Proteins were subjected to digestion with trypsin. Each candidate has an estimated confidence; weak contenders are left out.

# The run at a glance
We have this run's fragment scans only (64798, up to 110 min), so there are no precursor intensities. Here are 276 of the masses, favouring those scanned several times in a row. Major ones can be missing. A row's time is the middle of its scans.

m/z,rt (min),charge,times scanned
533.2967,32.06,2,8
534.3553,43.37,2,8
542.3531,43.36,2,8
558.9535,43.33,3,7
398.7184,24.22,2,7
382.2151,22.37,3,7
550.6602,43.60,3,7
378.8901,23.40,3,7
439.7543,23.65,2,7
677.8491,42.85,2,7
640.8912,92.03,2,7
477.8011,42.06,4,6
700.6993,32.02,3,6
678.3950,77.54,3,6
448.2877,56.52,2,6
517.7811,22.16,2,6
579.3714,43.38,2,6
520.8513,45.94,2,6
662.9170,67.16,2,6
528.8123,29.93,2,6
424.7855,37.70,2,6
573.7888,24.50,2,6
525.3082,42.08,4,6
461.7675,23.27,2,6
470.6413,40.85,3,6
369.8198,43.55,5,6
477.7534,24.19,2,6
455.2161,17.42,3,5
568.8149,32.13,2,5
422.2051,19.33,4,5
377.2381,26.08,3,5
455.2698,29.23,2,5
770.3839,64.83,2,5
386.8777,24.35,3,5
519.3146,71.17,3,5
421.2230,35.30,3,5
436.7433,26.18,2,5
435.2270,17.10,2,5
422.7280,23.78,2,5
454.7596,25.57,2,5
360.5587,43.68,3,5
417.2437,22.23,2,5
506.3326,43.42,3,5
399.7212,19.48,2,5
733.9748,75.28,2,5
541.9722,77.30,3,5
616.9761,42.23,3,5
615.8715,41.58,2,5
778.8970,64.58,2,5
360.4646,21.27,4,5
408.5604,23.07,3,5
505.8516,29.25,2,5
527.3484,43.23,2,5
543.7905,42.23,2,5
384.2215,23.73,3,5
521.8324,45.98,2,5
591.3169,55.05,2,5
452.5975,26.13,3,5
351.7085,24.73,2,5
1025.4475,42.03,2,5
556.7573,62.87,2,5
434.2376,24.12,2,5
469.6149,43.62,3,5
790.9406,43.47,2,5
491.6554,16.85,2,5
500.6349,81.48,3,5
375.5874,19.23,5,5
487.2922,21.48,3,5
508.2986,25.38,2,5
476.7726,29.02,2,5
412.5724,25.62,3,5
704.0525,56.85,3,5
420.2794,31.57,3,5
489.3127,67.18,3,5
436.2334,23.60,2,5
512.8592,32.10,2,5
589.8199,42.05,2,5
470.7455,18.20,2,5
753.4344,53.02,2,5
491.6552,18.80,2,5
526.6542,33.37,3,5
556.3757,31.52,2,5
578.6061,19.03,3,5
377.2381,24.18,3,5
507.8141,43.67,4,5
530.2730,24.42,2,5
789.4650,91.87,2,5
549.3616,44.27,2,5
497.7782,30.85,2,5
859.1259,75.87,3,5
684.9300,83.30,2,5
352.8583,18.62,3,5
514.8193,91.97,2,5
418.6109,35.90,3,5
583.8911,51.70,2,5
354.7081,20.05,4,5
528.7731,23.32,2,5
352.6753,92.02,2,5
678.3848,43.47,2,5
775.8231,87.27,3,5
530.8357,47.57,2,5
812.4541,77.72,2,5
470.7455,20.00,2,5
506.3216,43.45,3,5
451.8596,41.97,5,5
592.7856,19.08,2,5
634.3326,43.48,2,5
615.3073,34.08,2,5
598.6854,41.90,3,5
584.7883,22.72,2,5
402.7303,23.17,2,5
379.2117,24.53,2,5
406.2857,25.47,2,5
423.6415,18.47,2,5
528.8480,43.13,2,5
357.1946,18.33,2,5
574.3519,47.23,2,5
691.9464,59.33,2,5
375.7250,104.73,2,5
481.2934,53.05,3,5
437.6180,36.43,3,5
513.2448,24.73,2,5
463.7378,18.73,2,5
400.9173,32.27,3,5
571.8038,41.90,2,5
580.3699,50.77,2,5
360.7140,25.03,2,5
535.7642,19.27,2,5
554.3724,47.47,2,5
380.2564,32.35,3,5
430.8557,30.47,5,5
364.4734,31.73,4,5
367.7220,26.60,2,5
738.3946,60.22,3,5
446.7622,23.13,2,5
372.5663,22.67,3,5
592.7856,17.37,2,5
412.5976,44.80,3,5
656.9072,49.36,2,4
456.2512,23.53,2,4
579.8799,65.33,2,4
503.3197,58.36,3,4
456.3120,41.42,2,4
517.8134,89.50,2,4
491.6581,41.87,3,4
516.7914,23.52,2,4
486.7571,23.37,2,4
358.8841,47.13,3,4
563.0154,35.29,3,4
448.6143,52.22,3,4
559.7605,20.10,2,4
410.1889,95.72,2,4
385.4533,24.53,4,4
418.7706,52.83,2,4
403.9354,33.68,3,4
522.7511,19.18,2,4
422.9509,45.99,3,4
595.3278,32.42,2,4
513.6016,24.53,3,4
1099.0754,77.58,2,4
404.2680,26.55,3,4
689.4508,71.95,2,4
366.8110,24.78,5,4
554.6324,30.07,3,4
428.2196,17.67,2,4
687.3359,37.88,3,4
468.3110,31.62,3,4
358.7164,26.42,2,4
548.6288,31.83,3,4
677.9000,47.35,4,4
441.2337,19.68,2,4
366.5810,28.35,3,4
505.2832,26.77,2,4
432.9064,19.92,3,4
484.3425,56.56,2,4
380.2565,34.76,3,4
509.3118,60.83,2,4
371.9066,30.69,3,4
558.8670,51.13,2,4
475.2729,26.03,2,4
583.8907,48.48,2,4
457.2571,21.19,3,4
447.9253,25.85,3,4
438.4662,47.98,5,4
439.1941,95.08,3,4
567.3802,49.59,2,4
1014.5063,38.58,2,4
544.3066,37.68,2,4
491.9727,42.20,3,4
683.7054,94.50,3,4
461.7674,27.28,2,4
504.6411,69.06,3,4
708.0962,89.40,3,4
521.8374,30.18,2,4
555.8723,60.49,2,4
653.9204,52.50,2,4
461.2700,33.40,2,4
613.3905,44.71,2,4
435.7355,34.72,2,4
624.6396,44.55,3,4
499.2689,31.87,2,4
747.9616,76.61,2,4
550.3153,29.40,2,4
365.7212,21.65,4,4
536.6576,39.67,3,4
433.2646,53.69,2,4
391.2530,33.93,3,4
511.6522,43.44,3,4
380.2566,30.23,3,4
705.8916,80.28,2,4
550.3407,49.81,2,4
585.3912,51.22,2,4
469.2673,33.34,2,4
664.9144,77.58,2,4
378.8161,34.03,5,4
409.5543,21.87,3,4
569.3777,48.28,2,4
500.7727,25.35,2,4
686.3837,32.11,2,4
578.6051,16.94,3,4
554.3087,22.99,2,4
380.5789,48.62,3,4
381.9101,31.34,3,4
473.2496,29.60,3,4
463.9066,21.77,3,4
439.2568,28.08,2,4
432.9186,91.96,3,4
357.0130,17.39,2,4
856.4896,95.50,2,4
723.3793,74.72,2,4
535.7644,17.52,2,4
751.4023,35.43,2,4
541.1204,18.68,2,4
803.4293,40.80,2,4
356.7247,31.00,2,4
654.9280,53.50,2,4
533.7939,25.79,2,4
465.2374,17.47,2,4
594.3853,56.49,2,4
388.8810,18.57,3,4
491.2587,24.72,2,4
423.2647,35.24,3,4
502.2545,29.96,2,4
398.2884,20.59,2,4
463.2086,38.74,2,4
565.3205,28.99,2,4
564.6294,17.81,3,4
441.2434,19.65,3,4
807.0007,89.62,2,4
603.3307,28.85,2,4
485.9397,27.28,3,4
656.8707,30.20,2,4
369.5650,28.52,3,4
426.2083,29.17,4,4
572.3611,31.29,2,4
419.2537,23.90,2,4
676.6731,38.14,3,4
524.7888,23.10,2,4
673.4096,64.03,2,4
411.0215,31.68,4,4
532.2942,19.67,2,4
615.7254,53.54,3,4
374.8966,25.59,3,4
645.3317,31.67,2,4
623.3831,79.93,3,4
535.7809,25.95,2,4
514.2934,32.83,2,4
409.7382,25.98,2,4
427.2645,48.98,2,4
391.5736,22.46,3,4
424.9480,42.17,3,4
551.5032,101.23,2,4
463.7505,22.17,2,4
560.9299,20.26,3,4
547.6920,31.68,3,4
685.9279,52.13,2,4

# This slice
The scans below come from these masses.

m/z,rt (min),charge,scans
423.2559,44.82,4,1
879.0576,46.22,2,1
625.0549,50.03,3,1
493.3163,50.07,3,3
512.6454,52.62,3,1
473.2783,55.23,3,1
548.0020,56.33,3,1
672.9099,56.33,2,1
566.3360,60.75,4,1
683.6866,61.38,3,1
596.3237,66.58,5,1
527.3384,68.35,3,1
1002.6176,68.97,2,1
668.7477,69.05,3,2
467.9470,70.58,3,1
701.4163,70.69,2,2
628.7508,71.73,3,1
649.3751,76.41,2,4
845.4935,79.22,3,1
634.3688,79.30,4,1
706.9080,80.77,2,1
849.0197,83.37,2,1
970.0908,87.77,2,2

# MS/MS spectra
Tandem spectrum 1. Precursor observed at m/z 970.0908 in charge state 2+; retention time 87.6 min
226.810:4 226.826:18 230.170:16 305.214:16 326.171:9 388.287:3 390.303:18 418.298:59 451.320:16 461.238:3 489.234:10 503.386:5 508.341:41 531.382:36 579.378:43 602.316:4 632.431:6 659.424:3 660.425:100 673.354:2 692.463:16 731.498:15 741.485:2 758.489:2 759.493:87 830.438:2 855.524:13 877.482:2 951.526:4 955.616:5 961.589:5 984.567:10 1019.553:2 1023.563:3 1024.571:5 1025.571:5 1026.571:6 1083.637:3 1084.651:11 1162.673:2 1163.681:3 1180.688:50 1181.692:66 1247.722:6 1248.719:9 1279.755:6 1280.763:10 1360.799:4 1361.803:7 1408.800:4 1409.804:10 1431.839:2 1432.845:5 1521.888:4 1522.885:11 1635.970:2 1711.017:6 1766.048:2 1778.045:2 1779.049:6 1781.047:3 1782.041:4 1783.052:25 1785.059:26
Leading candidate: (tmtpro)-LIEVPVEYIAGK(tmtpro) (0.99)
Annotation:
451.320,y1
508.341,y2
579.378,y3
692.463,y4
855.524,y5
984.567,y6
1083.637,y7
1180.688,y8
1279.755,y9
1408.800,y10
1521.888,y11
418.298,b1
531.382,b2
660.425,b3
759.493,b4
955.616,b6
1084.651,b7
1247.722,b8
1360.799,b9
1431.839,b10
1162.673,y8-H2O
741.485,b4-H2O
390.303,a1
503.386,a2
632.431,a3
731.498,a4
326.171,int. EVP
489.234,int. PVEY
602.316,int. PVEYI
673.354,int. PVEYIA
305.214,intact tag
1181.692,y8 13C
1280.763,y9 13C

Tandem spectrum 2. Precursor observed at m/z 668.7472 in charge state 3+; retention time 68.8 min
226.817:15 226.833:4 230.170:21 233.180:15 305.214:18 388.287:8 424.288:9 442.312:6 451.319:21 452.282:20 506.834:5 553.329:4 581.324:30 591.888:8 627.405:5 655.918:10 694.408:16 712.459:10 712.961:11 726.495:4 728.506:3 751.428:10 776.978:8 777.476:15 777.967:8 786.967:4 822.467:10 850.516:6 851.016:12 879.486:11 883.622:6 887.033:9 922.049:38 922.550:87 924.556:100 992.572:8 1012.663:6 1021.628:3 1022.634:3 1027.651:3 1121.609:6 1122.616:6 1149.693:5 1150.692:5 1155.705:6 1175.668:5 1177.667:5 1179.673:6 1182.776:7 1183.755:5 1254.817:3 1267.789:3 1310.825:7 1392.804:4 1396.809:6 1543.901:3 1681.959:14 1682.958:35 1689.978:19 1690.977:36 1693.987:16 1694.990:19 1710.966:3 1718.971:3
Leading candidate: (tmtpro)-FELGAGIEK(tmtpro)K(tmtpro) (0.99)
Annotation:
451.319,y1
883.622,y2
442.312,y2 2+
1012.663,y3
506.834,y3 2+
1182.776,y5
591.888,y5 2+
627.405,y6 2+
1310.825,y7
655.918,y7 2+
712.459,y8 2+
776.978,y9 2+
452.282,b1
581.324,b2
694.408,b3
751.428,b4
822.467,b5
879.486,b6
992.572,b7
1121.609,b8
424.288,a1
553.329,a2
305.214,intact tag
712.961,y8 2+ 13C
1122.616,b8 13C

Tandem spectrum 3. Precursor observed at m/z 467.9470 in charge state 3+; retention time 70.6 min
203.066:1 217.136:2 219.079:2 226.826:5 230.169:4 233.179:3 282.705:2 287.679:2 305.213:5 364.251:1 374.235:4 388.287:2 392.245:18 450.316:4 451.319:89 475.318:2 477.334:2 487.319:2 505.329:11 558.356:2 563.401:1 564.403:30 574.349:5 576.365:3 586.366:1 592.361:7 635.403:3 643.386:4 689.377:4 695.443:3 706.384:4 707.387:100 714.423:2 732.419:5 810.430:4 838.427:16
Leading candidate: (tmtpro)-SLSDMLK(tmtpro) (0.99)
Annotation:
451.319,y1
564.403,y2
282.705,y2 2+
695.443,y3
392.245,b1
505.329,b2
592.361,b3
707.387,b4
838.427,b5
487.319,b2-H2O
574.349,b3-H2O
689.377,b4-H2O
364.251,a1
477.334,a2
810.430,a5
203.066,int. SD
305.213,intact tag
Further peaks fit a co-eluting peptide: (tmtpro)-GITLAGGGALIR/3 at m/z 468.30, with b2 475.318, b3 576.365, y6 586.366, y7 643.386, y8 714.423

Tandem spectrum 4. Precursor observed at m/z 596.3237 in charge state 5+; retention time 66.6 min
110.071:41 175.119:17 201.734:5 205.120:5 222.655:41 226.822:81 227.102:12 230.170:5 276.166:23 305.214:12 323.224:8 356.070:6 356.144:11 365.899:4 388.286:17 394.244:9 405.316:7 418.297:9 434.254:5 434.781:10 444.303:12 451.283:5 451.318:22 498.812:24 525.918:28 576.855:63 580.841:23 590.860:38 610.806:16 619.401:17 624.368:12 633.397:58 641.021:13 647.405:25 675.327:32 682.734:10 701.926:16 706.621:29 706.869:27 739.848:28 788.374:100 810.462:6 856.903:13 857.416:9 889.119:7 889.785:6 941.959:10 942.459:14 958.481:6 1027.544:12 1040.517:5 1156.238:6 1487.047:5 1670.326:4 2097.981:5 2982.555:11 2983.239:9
Leading candidate: (tmtpro)-MK(tmtpro)QVGLHPEEYSFYTDLRR (0.99)
Annotation:
175.119,y1
444.303,y3
222.655,y3 2+
610.806,y9 2+
675.327,y10 2+
739.848,y11 2+
788.374,y12 2+
525.918,y12 3+
856.903,y13 2+
941.959,y15 2+
434.781,b2 2+
498.812,b3 2+
576.855,b5 2+
633.397,b6 2+
701.926,b7 2+
641.021,b11 3+
1040.517,y8-NH3
227.102,int. PE
356.144,int. PEE
110.071,imm H
305.214,intact tag
942.459,y15 2+ 13C

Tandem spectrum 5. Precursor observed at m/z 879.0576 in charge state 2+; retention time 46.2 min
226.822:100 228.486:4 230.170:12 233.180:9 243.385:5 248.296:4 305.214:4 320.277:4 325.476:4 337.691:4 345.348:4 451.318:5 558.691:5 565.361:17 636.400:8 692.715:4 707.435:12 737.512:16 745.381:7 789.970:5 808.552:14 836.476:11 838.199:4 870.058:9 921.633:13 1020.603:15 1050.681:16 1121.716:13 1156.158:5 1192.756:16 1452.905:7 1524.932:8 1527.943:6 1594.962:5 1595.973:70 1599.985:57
Leading candidate: (tmtpro)-K(tmtpro)AIEAAGGK(tmtpro) (0.99)
Annotation:
451.318,y1
565.361,y3
636.400,y4
707.435,y5
836.476,y6
1020.603,y8
737.512,b1
808.552,b2
921.633,b3
1050.681,b4
1121.716,b5
1192.756,b6
870.058,p-H2O 2+
305.214,intact tag

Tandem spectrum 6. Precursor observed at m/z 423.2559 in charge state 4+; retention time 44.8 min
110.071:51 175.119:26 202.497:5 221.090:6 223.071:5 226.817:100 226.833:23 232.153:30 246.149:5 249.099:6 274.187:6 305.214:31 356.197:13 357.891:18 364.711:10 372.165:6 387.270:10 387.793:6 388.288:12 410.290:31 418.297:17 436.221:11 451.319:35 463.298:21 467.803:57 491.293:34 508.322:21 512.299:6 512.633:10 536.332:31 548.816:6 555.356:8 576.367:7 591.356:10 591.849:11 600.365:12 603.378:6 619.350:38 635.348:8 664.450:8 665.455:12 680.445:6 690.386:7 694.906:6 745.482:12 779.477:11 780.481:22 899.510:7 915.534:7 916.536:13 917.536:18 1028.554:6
Leading candidate: (tmtpro)-WQHDK(tmtpro)IVR (0.99)
Annotation:
175.119,y1
274.187,y2
387.270,y3
410.290,y4 2+
467.803,y5 2+
536.332,y6 2+
357.891,y6 3+
600.365,y7 2+
491.293,b1
619.350,b2
436.221,b4 2+
591.849,y7-NH3 2+
463.298,a1
591.356,a2
110.071,imm H
305.214,intact tag

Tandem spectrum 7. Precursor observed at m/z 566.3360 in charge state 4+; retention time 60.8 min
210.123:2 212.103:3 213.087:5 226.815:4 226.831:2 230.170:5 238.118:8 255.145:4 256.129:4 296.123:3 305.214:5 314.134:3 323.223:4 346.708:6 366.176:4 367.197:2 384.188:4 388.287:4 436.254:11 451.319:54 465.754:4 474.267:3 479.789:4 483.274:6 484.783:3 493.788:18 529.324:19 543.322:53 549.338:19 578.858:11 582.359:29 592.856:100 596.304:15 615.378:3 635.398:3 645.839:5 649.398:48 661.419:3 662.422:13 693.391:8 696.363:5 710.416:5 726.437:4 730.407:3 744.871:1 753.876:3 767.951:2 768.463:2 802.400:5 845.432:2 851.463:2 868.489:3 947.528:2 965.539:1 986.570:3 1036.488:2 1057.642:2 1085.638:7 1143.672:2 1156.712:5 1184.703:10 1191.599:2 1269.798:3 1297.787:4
Leading candidate: (tmtpro)-GRVPANSVVIPGTQMK(tmtpro) (0.99)
Annotation:
451.319,y1
582.359,y2
710.416,y3
868.489,y5
965.539,y6
483.274,y6 2+
986.570,b7
493.788,b7 2+
1085.638,b8
543.322,b8 2+
1184.703,b9
592.856,b9 2+
1297.787,b10
649.398,b10 2+
726.437,b12 2+
693.391,y3-NH3
851.463,y5-NH3
947.528,y6-H2O
474.267,y6-H2O 2+
768.463,b5-NH3
484.783,b7-H2O 2+
767.951,b13-H2O 2+
1057.642,a8
1156.712,a9
1269.798,a10
238.118,int. PGT-H2O
256.129,int. PGT
384.188,int. PGTQ
305.214,intact tag

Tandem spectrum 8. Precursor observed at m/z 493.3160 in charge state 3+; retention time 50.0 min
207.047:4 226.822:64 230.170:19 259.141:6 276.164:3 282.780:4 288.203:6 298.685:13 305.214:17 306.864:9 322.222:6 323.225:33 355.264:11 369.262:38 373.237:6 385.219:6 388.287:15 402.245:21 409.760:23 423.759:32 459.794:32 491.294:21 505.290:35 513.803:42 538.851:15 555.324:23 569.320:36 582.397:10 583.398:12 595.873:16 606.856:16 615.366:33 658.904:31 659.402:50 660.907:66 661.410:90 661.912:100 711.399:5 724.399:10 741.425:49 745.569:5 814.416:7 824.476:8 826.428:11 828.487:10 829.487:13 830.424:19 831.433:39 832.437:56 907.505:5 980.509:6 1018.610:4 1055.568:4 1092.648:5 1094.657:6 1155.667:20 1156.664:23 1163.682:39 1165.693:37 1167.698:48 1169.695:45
Leading candidate: unidentified

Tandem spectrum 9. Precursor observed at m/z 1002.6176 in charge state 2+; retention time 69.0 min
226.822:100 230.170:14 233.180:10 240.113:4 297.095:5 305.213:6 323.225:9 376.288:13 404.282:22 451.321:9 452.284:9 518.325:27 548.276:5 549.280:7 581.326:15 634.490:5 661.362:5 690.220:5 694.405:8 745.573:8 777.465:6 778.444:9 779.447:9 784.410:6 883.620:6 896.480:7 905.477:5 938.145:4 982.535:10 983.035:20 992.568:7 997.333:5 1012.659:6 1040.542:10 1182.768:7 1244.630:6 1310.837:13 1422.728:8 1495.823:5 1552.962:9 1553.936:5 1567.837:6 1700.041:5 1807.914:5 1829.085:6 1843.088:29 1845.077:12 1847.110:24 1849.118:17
The same neutral mass as scan 2, in a different charge state and at about the same time. The peaks in common include that scan's b2, b3, b7, y1, y2, y3, y5 and y7.
Leading candidate: (tmtpro)-FELGAGIEK(tmtpro)K(tmtpro) (0.99)
Annotation:
451.321,y1
883.620,y2
1012.659,y3
1182.768,y5
1310.837,y7
1552.962,y9
452.284,b1
581.326,b2
694.405,b3
992.568,b7
1553.936,b9
777.465,b9 2+
305.213,intact tag

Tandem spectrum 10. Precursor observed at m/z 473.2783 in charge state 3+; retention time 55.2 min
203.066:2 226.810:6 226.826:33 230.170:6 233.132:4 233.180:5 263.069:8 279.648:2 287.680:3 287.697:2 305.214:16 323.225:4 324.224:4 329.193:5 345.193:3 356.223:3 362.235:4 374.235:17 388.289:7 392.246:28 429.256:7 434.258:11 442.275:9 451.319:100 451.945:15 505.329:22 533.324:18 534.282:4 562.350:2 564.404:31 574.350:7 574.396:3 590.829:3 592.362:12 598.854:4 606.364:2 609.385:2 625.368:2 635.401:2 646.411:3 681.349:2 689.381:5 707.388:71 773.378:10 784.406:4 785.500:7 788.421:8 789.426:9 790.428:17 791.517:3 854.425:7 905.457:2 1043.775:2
Relative to scan 3, the neutral mass is about 15.99 Da heavier. The peaks in common include scan 3's b1, b2, b3, b4, y1 and y2. Moved by the same mass: that scan's b5 to 854.425.
Leading candidate: (tmtpro)-SLSDM(ox)LK(tmtpro) (0.99)
Annotation:
451.319,y1
564.404,y2
356.223,y3 2+
392.246,b1
505.329,b2
592.362,b3
707.388,b4
854.425,b5
324.224,y3-CH4SO 2+
574.350,b3-H2O
689.381,b4-H2O
790.428,b5-CH4SO
451.945,p-CH4SO 3+
203.066,int. SD
263.069,int. DM(ox)
305.214,intact tag
Further peaks fit a co-eluting peptide: (tmtpro)-EVISEDIGPR/3 at m/z 473.60, with y3 329.193, y4 442.275, b2 533.324, b3 646.411, y7 773.378

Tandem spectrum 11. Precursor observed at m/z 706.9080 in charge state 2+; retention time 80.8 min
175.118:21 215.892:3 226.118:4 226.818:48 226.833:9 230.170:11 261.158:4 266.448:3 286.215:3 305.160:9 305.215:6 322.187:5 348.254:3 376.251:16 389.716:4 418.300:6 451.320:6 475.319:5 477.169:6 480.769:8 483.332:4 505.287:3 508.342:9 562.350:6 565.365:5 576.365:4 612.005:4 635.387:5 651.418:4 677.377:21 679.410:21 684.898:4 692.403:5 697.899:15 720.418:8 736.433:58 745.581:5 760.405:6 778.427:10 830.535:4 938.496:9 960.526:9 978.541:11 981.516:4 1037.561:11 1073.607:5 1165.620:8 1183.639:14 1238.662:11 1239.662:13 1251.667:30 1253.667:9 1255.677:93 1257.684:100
Leading candidate: (tmtpro)-AVSDTLSLFR (0.99)
Annotation:
175.118,y1
322.187,y2
635.387,y5
736.433,y6
938.496,y8
1037.561,y9
376.251,b1
475.319,b2
562.350,b3
677.377,b4
778.427,b5
978.541,b7
305.160,y2-NH3
960.526,b7-H2O
1073.607,b8-H2O
348.254,a1
697.899,p-H2O 2+
305.215,intact tag

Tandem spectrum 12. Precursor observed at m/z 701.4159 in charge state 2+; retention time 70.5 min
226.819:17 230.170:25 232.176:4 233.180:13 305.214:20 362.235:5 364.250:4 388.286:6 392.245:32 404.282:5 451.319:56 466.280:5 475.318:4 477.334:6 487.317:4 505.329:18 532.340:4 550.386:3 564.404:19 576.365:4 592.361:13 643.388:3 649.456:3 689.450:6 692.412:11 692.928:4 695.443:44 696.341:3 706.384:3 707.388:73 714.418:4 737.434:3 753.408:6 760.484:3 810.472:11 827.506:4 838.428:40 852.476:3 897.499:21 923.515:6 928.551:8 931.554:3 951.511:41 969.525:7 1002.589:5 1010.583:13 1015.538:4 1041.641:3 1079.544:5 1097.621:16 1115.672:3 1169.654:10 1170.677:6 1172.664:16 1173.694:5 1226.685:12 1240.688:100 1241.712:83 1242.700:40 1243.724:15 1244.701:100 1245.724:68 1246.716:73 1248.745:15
The same neutral mass as scan 3, in a different charge state and at about the same time. Recurring here: that scan's b1, b2, b3, b4, b5, y1, y2 and y3.
Leading candidate: (tmtpro)-SLSDMLK(tmtpro) (0.99)
Annotation:
451.319,y1
564.404,y2
695.443,y3
810.472,y4
897.499,y5
1010.583,y6
392.245,b1
505.329,b2
592.361,b3
707.388,b4
838.428,b5
951.511,b6
487.317,b2-H2O
364.250,a1
477.334,a2
923.515,a6
692.412,p-H2O 2+
305.214,intact tag

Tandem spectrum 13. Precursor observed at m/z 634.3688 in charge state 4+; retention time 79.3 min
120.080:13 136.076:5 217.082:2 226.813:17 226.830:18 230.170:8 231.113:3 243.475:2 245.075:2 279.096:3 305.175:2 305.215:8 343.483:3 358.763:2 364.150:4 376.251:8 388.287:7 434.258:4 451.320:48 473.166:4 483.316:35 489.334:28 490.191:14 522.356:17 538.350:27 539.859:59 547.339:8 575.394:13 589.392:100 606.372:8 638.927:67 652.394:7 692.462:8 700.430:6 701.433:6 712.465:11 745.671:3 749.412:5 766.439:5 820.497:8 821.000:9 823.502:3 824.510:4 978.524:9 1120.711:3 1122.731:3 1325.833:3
Leading candidate: (tmtpro)-IK(tmtpro)DLVVFTDENNSK(tmtpro) (0.99)
Annotation:
451.320,y1
538.350,y2
652.394,y3
766.439,y4
483.316,b3 2+
539.859,b4 2+
589.392,b5 2+
638.927,b6 2+
712.465,b7 2+
820.497,b9 2+
749.412,y4-NH3
217.082,int. TD
245.075,int. DE
364.150,int. FTD
120.080,imm F
305.215,intact tag
821.000,b9 2+ 13C

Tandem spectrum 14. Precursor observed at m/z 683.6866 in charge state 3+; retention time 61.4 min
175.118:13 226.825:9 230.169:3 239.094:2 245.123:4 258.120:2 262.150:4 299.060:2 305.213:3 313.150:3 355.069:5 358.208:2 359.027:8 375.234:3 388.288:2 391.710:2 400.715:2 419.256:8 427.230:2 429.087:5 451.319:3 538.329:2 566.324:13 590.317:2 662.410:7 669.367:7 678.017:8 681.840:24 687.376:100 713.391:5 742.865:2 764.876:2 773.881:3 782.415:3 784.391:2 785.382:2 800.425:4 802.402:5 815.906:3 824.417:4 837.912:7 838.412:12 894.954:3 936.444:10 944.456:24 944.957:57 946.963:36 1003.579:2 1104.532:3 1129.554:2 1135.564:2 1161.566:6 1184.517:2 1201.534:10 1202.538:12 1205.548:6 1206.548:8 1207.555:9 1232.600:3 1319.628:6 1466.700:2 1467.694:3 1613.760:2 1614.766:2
Leading candidate: (tmtpro)-NFFSAGYRDPSQISR (0.99)
Annotation:
175.118,y1
262.150,y2
375.234,y3
687.376,y6
802.402,y7
815.906,y14 2+
419.256,b1
566.324,b2
713.391,b3
800.425,b4
681.840,b9 2+
773.881,b11 2+
837.912,b12 2+
245.123,y2-NH3
358.208,y3-NH3
669.367,y6-H2O
784.391,y7-H2O
785.382,y7-NH3
1104.532,y9-NH3
1161.566,y10-NH3
1232.600,y11-NH3
1319.628,y12-NH3
1466.700,y13-NH3
1613.760,y14-NH3
782.415,b4-H2O
764.876,b11-H2O 2+
538.329,a2
313.150,int. PSQ
305.213,intact tag
838.412,b12 2+ 13C
1467.694,y13-NH3 13C
1614.766,y14-NH3 13C

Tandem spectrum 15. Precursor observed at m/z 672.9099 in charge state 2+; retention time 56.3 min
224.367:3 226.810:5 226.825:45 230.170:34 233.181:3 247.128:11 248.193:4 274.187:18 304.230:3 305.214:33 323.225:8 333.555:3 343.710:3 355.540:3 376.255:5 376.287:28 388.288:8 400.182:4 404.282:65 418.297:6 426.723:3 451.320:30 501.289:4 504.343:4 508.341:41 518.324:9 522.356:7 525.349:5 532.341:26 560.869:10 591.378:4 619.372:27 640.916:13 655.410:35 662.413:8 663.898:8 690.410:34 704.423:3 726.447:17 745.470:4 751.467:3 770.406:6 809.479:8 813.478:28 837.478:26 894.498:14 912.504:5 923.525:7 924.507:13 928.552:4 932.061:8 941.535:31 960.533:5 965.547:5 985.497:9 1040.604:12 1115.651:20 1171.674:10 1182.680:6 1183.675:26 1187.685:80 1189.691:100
Leading candidate: (tmtpro)-VQSAFGK(tmtpro) (0.99)
Annotation:
451.320,y1
508.341,y2
655.410,y3
726.447,y4
813.478,y5
941.535,y6
404.282,b1
532.341,b2
619.372,b3
690.410,b4
837.478,b5
894.498,b6
923.525,y6-H2O
924.507,y6-NH3
376.287,a1
504.343,a2
591.378,a3
662.413,a4
809.479,a5
663.898,p-H2O 2+
305.214,intact tag

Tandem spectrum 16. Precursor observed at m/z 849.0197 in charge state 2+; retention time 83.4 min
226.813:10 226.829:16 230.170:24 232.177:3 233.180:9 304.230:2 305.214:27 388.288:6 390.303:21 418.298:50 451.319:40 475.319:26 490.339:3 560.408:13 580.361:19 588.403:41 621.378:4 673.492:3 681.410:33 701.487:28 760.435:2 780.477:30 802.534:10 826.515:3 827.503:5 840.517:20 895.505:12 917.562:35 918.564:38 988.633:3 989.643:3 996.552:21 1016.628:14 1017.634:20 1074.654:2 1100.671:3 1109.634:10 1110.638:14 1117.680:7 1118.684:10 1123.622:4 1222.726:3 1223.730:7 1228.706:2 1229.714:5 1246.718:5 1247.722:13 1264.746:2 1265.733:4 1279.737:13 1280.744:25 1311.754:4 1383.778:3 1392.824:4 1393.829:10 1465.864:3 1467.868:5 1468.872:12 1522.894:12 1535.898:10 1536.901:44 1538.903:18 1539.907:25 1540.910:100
Leading candidate: (tmtpro)-LGLLTDVTEK(tmtpro) (0.99)
Annotation:
451.319,y1
580.361,y2
681.410,y3
780.477,y4
895.505,y5
996.552,y6
1109.634,y7
1222.726,y8
1279.737,y9
418.298,b1
475.319,b2
588.403,b3
701.487,b4
802.534,b5
917.562,b6
1016.628,b7
1117.680,b8
1246.718,b9
1228.706,b9-H2O
390.303,a1
560.408,a3
673.492,a4
988.633,a7
305.214,intact tag
918.564,b6 13C
989.643,a7 13C

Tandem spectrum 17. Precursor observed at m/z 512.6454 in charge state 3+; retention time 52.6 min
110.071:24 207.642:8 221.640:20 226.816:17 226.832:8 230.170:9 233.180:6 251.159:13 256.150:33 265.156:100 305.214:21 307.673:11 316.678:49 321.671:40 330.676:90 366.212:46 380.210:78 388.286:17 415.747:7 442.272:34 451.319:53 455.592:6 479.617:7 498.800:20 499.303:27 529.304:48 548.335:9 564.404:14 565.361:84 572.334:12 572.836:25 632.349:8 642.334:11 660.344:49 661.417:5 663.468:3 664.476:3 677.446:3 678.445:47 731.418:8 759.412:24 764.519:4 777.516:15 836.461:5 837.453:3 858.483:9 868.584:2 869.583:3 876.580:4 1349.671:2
Leading candidate: (tmtpro)-HSMVVLNK(tmtpro) (0.99)
Annotation:
451.319,y1
565.361,y2
678.445,y3
777.516,y4
876.580,y5
442.272,b1
221.640,b1 2+
529.304,b2
265.156,b2 2+
660.344,b3
330.676,b3 2+
759.412,b4
380.210,b4 2+
858.483,b5
548.335,y2-NH3
661.417,y3-NH3
256.150,b2-H2O 2+
642.334,b3-H2O
321.671,b3-H2O 2+
632.349,a3
731.418,a4
110.071,imm H
305.214,intact tag

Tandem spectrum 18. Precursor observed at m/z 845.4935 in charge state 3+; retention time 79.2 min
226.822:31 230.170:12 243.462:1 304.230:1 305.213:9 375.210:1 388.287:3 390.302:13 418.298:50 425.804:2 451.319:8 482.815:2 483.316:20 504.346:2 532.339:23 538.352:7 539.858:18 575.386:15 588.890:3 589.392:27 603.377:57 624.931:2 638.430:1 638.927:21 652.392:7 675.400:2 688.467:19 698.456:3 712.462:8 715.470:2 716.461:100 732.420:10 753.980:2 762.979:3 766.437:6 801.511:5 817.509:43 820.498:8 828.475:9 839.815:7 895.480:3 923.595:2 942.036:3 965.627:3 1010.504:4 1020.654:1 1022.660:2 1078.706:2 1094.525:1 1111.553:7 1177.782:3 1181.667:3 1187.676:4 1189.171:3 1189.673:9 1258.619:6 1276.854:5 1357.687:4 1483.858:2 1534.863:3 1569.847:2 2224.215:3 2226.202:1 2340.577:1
The same neutral mass as scan 13, in a different charge state and at about the same time. Shared peaks include that scan's b5 2+, b6 2+, b7 2+, b9 2+, y1, y2, y3 and y4.
Leading candidate: (tmtpro)-IK(tmtpro)DLVVFTDENNSK(tmtpro) (0.99)
Annotation:
451.319,y1
538.352,y2
652.392,y3
766.437,y4
895.480,y5
1010.504,y6
1111.553,y7
1258.619,y8
1357.687,y9
1569.847,y11
418.298,b1
425.804,b2 2+
965.627,b3
483.316,b3 2+
1078.706,b4
539.858,b4 2+
1177.782,b5
589.392,b5 2+
1276.854,b6
638.927,b6 2+
712.462,b7 2+
762.979,b8 2+
820.498,b9 2+
942.036,b11 2+
375.210,y4-NH3 2+
1094.525,y7-NH3
753.980,b8-H2O 2+
390.302,a1
839.815,p-NH3 3+
305.213,intact tag

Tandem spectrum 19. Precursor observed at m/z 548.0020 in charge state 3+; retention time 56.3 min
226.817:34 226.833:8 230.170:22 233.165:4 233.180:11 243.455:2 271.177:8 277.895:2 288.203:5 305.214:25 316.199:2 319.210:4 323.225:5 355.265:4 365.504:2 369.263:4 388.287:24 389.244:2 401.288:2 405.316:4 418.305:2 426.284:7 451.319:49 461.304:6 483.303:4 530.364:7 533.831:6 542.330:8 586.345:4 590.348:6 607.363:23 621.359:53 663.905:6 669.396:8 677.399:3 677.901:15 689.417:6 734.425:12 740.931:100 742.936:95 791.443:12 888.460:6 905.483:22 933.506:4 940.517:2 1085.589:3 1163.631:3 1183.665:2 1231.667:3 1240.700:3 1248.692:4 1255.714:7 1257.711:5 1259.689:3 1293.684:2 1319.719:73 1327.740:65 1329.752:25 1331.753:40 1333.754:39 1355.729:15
Leading candidate: (tmtpro)-K(tmtpro)NGGEFILR (0.99)
Annotation:
288.203,y2
401.288,y3
677.399,y5
734.425,y6
791.443,y7
905.483,y8
369.263,b1 2+
426.284,b2 2+
483.303,b4 2+
621.359,b6 2+
677.901,b7 2+
271.177,y2-NH3
888.460,y8-NH3
669.396,b7-NH3 2+
542.330,p-NH3 3+
305.214,intact tag

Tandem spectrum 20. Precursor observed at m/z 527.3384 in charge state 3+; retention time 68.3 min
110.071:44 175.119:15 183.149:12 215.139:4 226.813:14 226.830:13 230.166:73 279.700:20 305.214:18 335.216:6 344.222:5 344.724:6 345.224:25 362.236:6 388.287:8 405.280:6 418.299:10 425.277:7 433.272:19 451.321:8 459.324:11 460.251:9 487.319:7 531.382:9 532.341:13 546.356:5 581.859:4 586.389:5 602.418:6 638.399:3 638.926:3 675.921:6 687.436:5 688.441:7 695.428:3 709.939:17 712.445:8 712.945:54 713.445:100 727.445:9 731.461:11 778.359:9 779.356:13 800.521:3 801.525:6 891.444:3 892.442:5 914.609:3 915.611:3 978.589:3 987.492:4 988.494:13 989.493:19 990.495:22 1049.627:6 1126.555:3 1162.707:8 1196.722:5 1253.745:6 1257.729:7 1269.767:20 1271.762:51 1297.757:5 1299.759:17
Leading candidate: (tmtpro)-LLAEIK(tmtpro)ER (0.99)
Annotation:
175.119,y1
425.277,y4 2+
978.589,y5
1049.627,y6
1162.707,y7
581.859,y7 2+
418.299,b1
531.382,b2
602.418,b3
731.461,b4
638.926,b6 2+
713.445,b4-H2O
305.214,intact tag

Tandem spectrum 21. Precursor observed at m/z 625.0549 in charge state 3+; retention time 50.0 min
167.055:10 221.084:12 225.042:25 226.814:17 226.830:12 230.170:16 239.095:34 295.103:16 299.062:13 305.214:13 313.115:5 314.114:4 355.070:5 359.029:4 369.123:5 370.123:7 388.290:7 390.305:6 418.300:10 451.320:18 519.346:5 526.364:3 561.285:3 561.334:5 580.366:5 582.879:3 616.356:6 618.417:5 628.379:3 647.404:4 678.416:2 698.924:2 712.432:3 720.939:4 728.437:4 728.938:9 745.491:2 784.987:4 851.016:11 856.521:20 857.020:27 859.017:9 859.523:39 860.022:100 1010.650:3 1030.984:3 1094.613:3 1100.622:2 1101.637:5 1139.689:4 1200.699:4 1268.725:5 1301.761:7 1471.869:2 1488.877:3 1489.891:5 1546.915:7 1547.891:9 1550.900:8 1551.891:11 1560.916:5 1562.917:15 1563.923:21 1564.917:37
Leading candidate: (tmtpro)-LTVK(tmtpro)NEEK(tmtpro) (0.90)
Annotation:
451.320,y1
580.366,y2
628.379,y5 2+
728.437,y7 2+
418.300,b1
519.346,b2
618.417,b3
582.879,b5 2+
647.404,b6 2+
390.305,a1
305.214,intact tag

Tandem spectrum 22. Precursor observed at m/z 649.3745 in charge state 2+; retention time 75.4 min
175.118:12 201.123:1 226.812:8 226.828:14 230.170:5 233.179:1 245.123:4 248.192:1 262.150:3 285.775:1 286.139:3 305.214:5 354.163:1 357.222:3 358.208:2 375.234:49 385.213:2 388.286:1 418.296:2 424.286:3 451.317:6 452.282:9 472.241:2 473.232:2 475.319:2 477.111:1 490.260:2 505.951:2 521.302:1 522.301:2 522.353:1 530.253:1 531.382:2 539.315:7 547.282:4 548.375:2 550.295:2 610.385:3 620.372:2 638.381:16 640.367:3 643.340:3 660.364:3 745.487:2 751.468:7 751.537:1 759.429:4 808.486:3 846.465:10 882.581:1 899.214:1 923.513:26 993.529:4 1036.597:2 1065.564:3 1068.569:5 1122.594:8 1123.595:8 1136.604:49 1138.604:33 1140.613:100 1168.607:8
Leading candidate: (tmtpro)-FSVIGDLSR (0.99)
Annotation:
175.118,y1
262.150,y2
375.234,y3
490.260,y4
547.282,y5
660.364,y6
759.429,y7
846.465,y8
452.282,b1
539.315,b2
638.381,b3
751.468,b4
808.486,b5
923.513,b6
1036.597,b7
245.123,y2-NH3
357.222,y3-H2O
358.208,y3-NH3
473.232,y4-NH3
530.253,y5-NH3
643.340,y6-NH3
521.302,b2-H2O
620.372,b3-H2O
424.286,a1
610.385,a3
640.367,p-H2O 2+
286.139,int. IGD
305.214,intact tag

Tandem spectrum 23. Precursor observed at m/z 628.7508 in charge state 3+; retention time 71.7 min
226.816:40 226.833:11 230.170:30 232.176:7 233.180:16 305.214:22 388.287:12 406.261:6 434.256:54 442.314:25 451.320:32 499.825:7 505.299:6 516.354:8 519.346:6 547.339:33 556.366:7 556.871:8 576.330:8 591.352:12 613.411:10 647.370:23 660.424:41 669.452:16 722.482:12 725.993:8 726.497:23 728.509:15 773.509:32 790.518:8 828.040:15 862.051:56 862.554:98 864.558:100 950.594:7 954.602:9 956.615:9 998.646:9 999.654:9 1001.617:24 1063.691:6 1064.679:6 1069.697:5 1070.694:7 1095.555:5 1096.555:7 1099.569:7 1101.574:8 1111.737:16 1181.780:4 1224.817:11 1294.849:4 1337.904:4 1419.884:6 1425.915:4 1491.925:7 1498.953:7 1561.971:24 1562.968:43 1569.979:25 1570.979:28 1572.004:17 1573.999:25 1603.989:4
Leading candidate: (tmtpro)-EIIILDK(tmtpro)K(tmtpro) (0.99)
Annotation:
451.320,y1
442.314,y2 2+
998.646,y3
499.825,y3 2+
1111.737,y4
556.366,y4 2+
1224.817,y5
1337.904,y6
669.452,y6 2+
725.993,y7 2+
434.256,b1
547.339,b2
660.424,b3
773.509,b4
1001.617,b6
406.261,a1
519.346,a2
305.214,intact tag
556.871,y4 2+ 13C
999.654,y3 13C

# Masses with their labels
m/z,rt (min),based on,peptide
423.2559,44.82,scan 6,(tmtpro)-WQHDK(tmtpro)IVR
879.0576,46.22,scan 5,(tmtpro)-K(tmtpro)AIEAAGGK(tmtpro)
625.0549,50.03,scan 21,(tmtpro)-LTVK(tmtpro)NEEK(tmtpro)
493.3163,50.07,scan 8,unlabelled
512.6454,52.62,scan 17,(tmtpro)-HSMVVLNK(tmtpro)
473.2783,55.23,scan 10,(tmtpro)-SLSDM(ox)LK(tmtpro)
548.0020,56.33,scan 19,(tmtpro)-K(tmtpro)NGGEFILR
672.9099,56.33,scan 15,(tmtpro)-VQSAFGK(tmtpro)
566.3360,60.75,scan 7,(tmtpro)-GRVPANSVVIPGTQMK(tmtpro)
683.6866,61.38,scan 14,(tmtpro)-NFFSAGYRDPSQISR
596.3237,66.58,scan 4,(tmtpro)-MK(tmtpro)QVGLHPEEYSFYTDLRR
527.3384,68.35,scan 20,(tmtpro)-LLAEIK(tmtpro)ER
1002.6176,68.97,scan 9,(tmtpro)-FELGAGIEK(tmtpro)K(tmtpro)
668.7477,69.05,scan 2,(tmtpro)-FELGAGIEK(tmtpro)K(tmtpro)
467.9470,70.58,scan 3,(tmtpro)-SLSDMLK(tmtpro)
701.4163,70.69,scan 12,(tmtpro)-SLSDMLK(tmtpro)
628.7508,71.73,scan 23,(tmtpro)-EIIILDK(tmtpro)K(tmtpro)
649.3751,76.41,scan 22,(tmtpro)-FSVIGDLSR
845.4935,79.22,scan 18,(tmtpro)-IK(tmtpro)DLVVFTDENNSK(tmtpro)
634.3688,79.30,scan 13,(tmtpro)-IK(tmtpro)DLVVFTDENNSK(tmtpro)
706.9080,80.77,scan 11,(tmtpro)-AVSDTLSLFR
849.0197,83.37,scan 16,(tmtpro)-LGLLTDVTEK(tmtpro)
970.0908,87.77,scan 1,(tmtpro)-LIEVPVEYIAGK(tmtpro)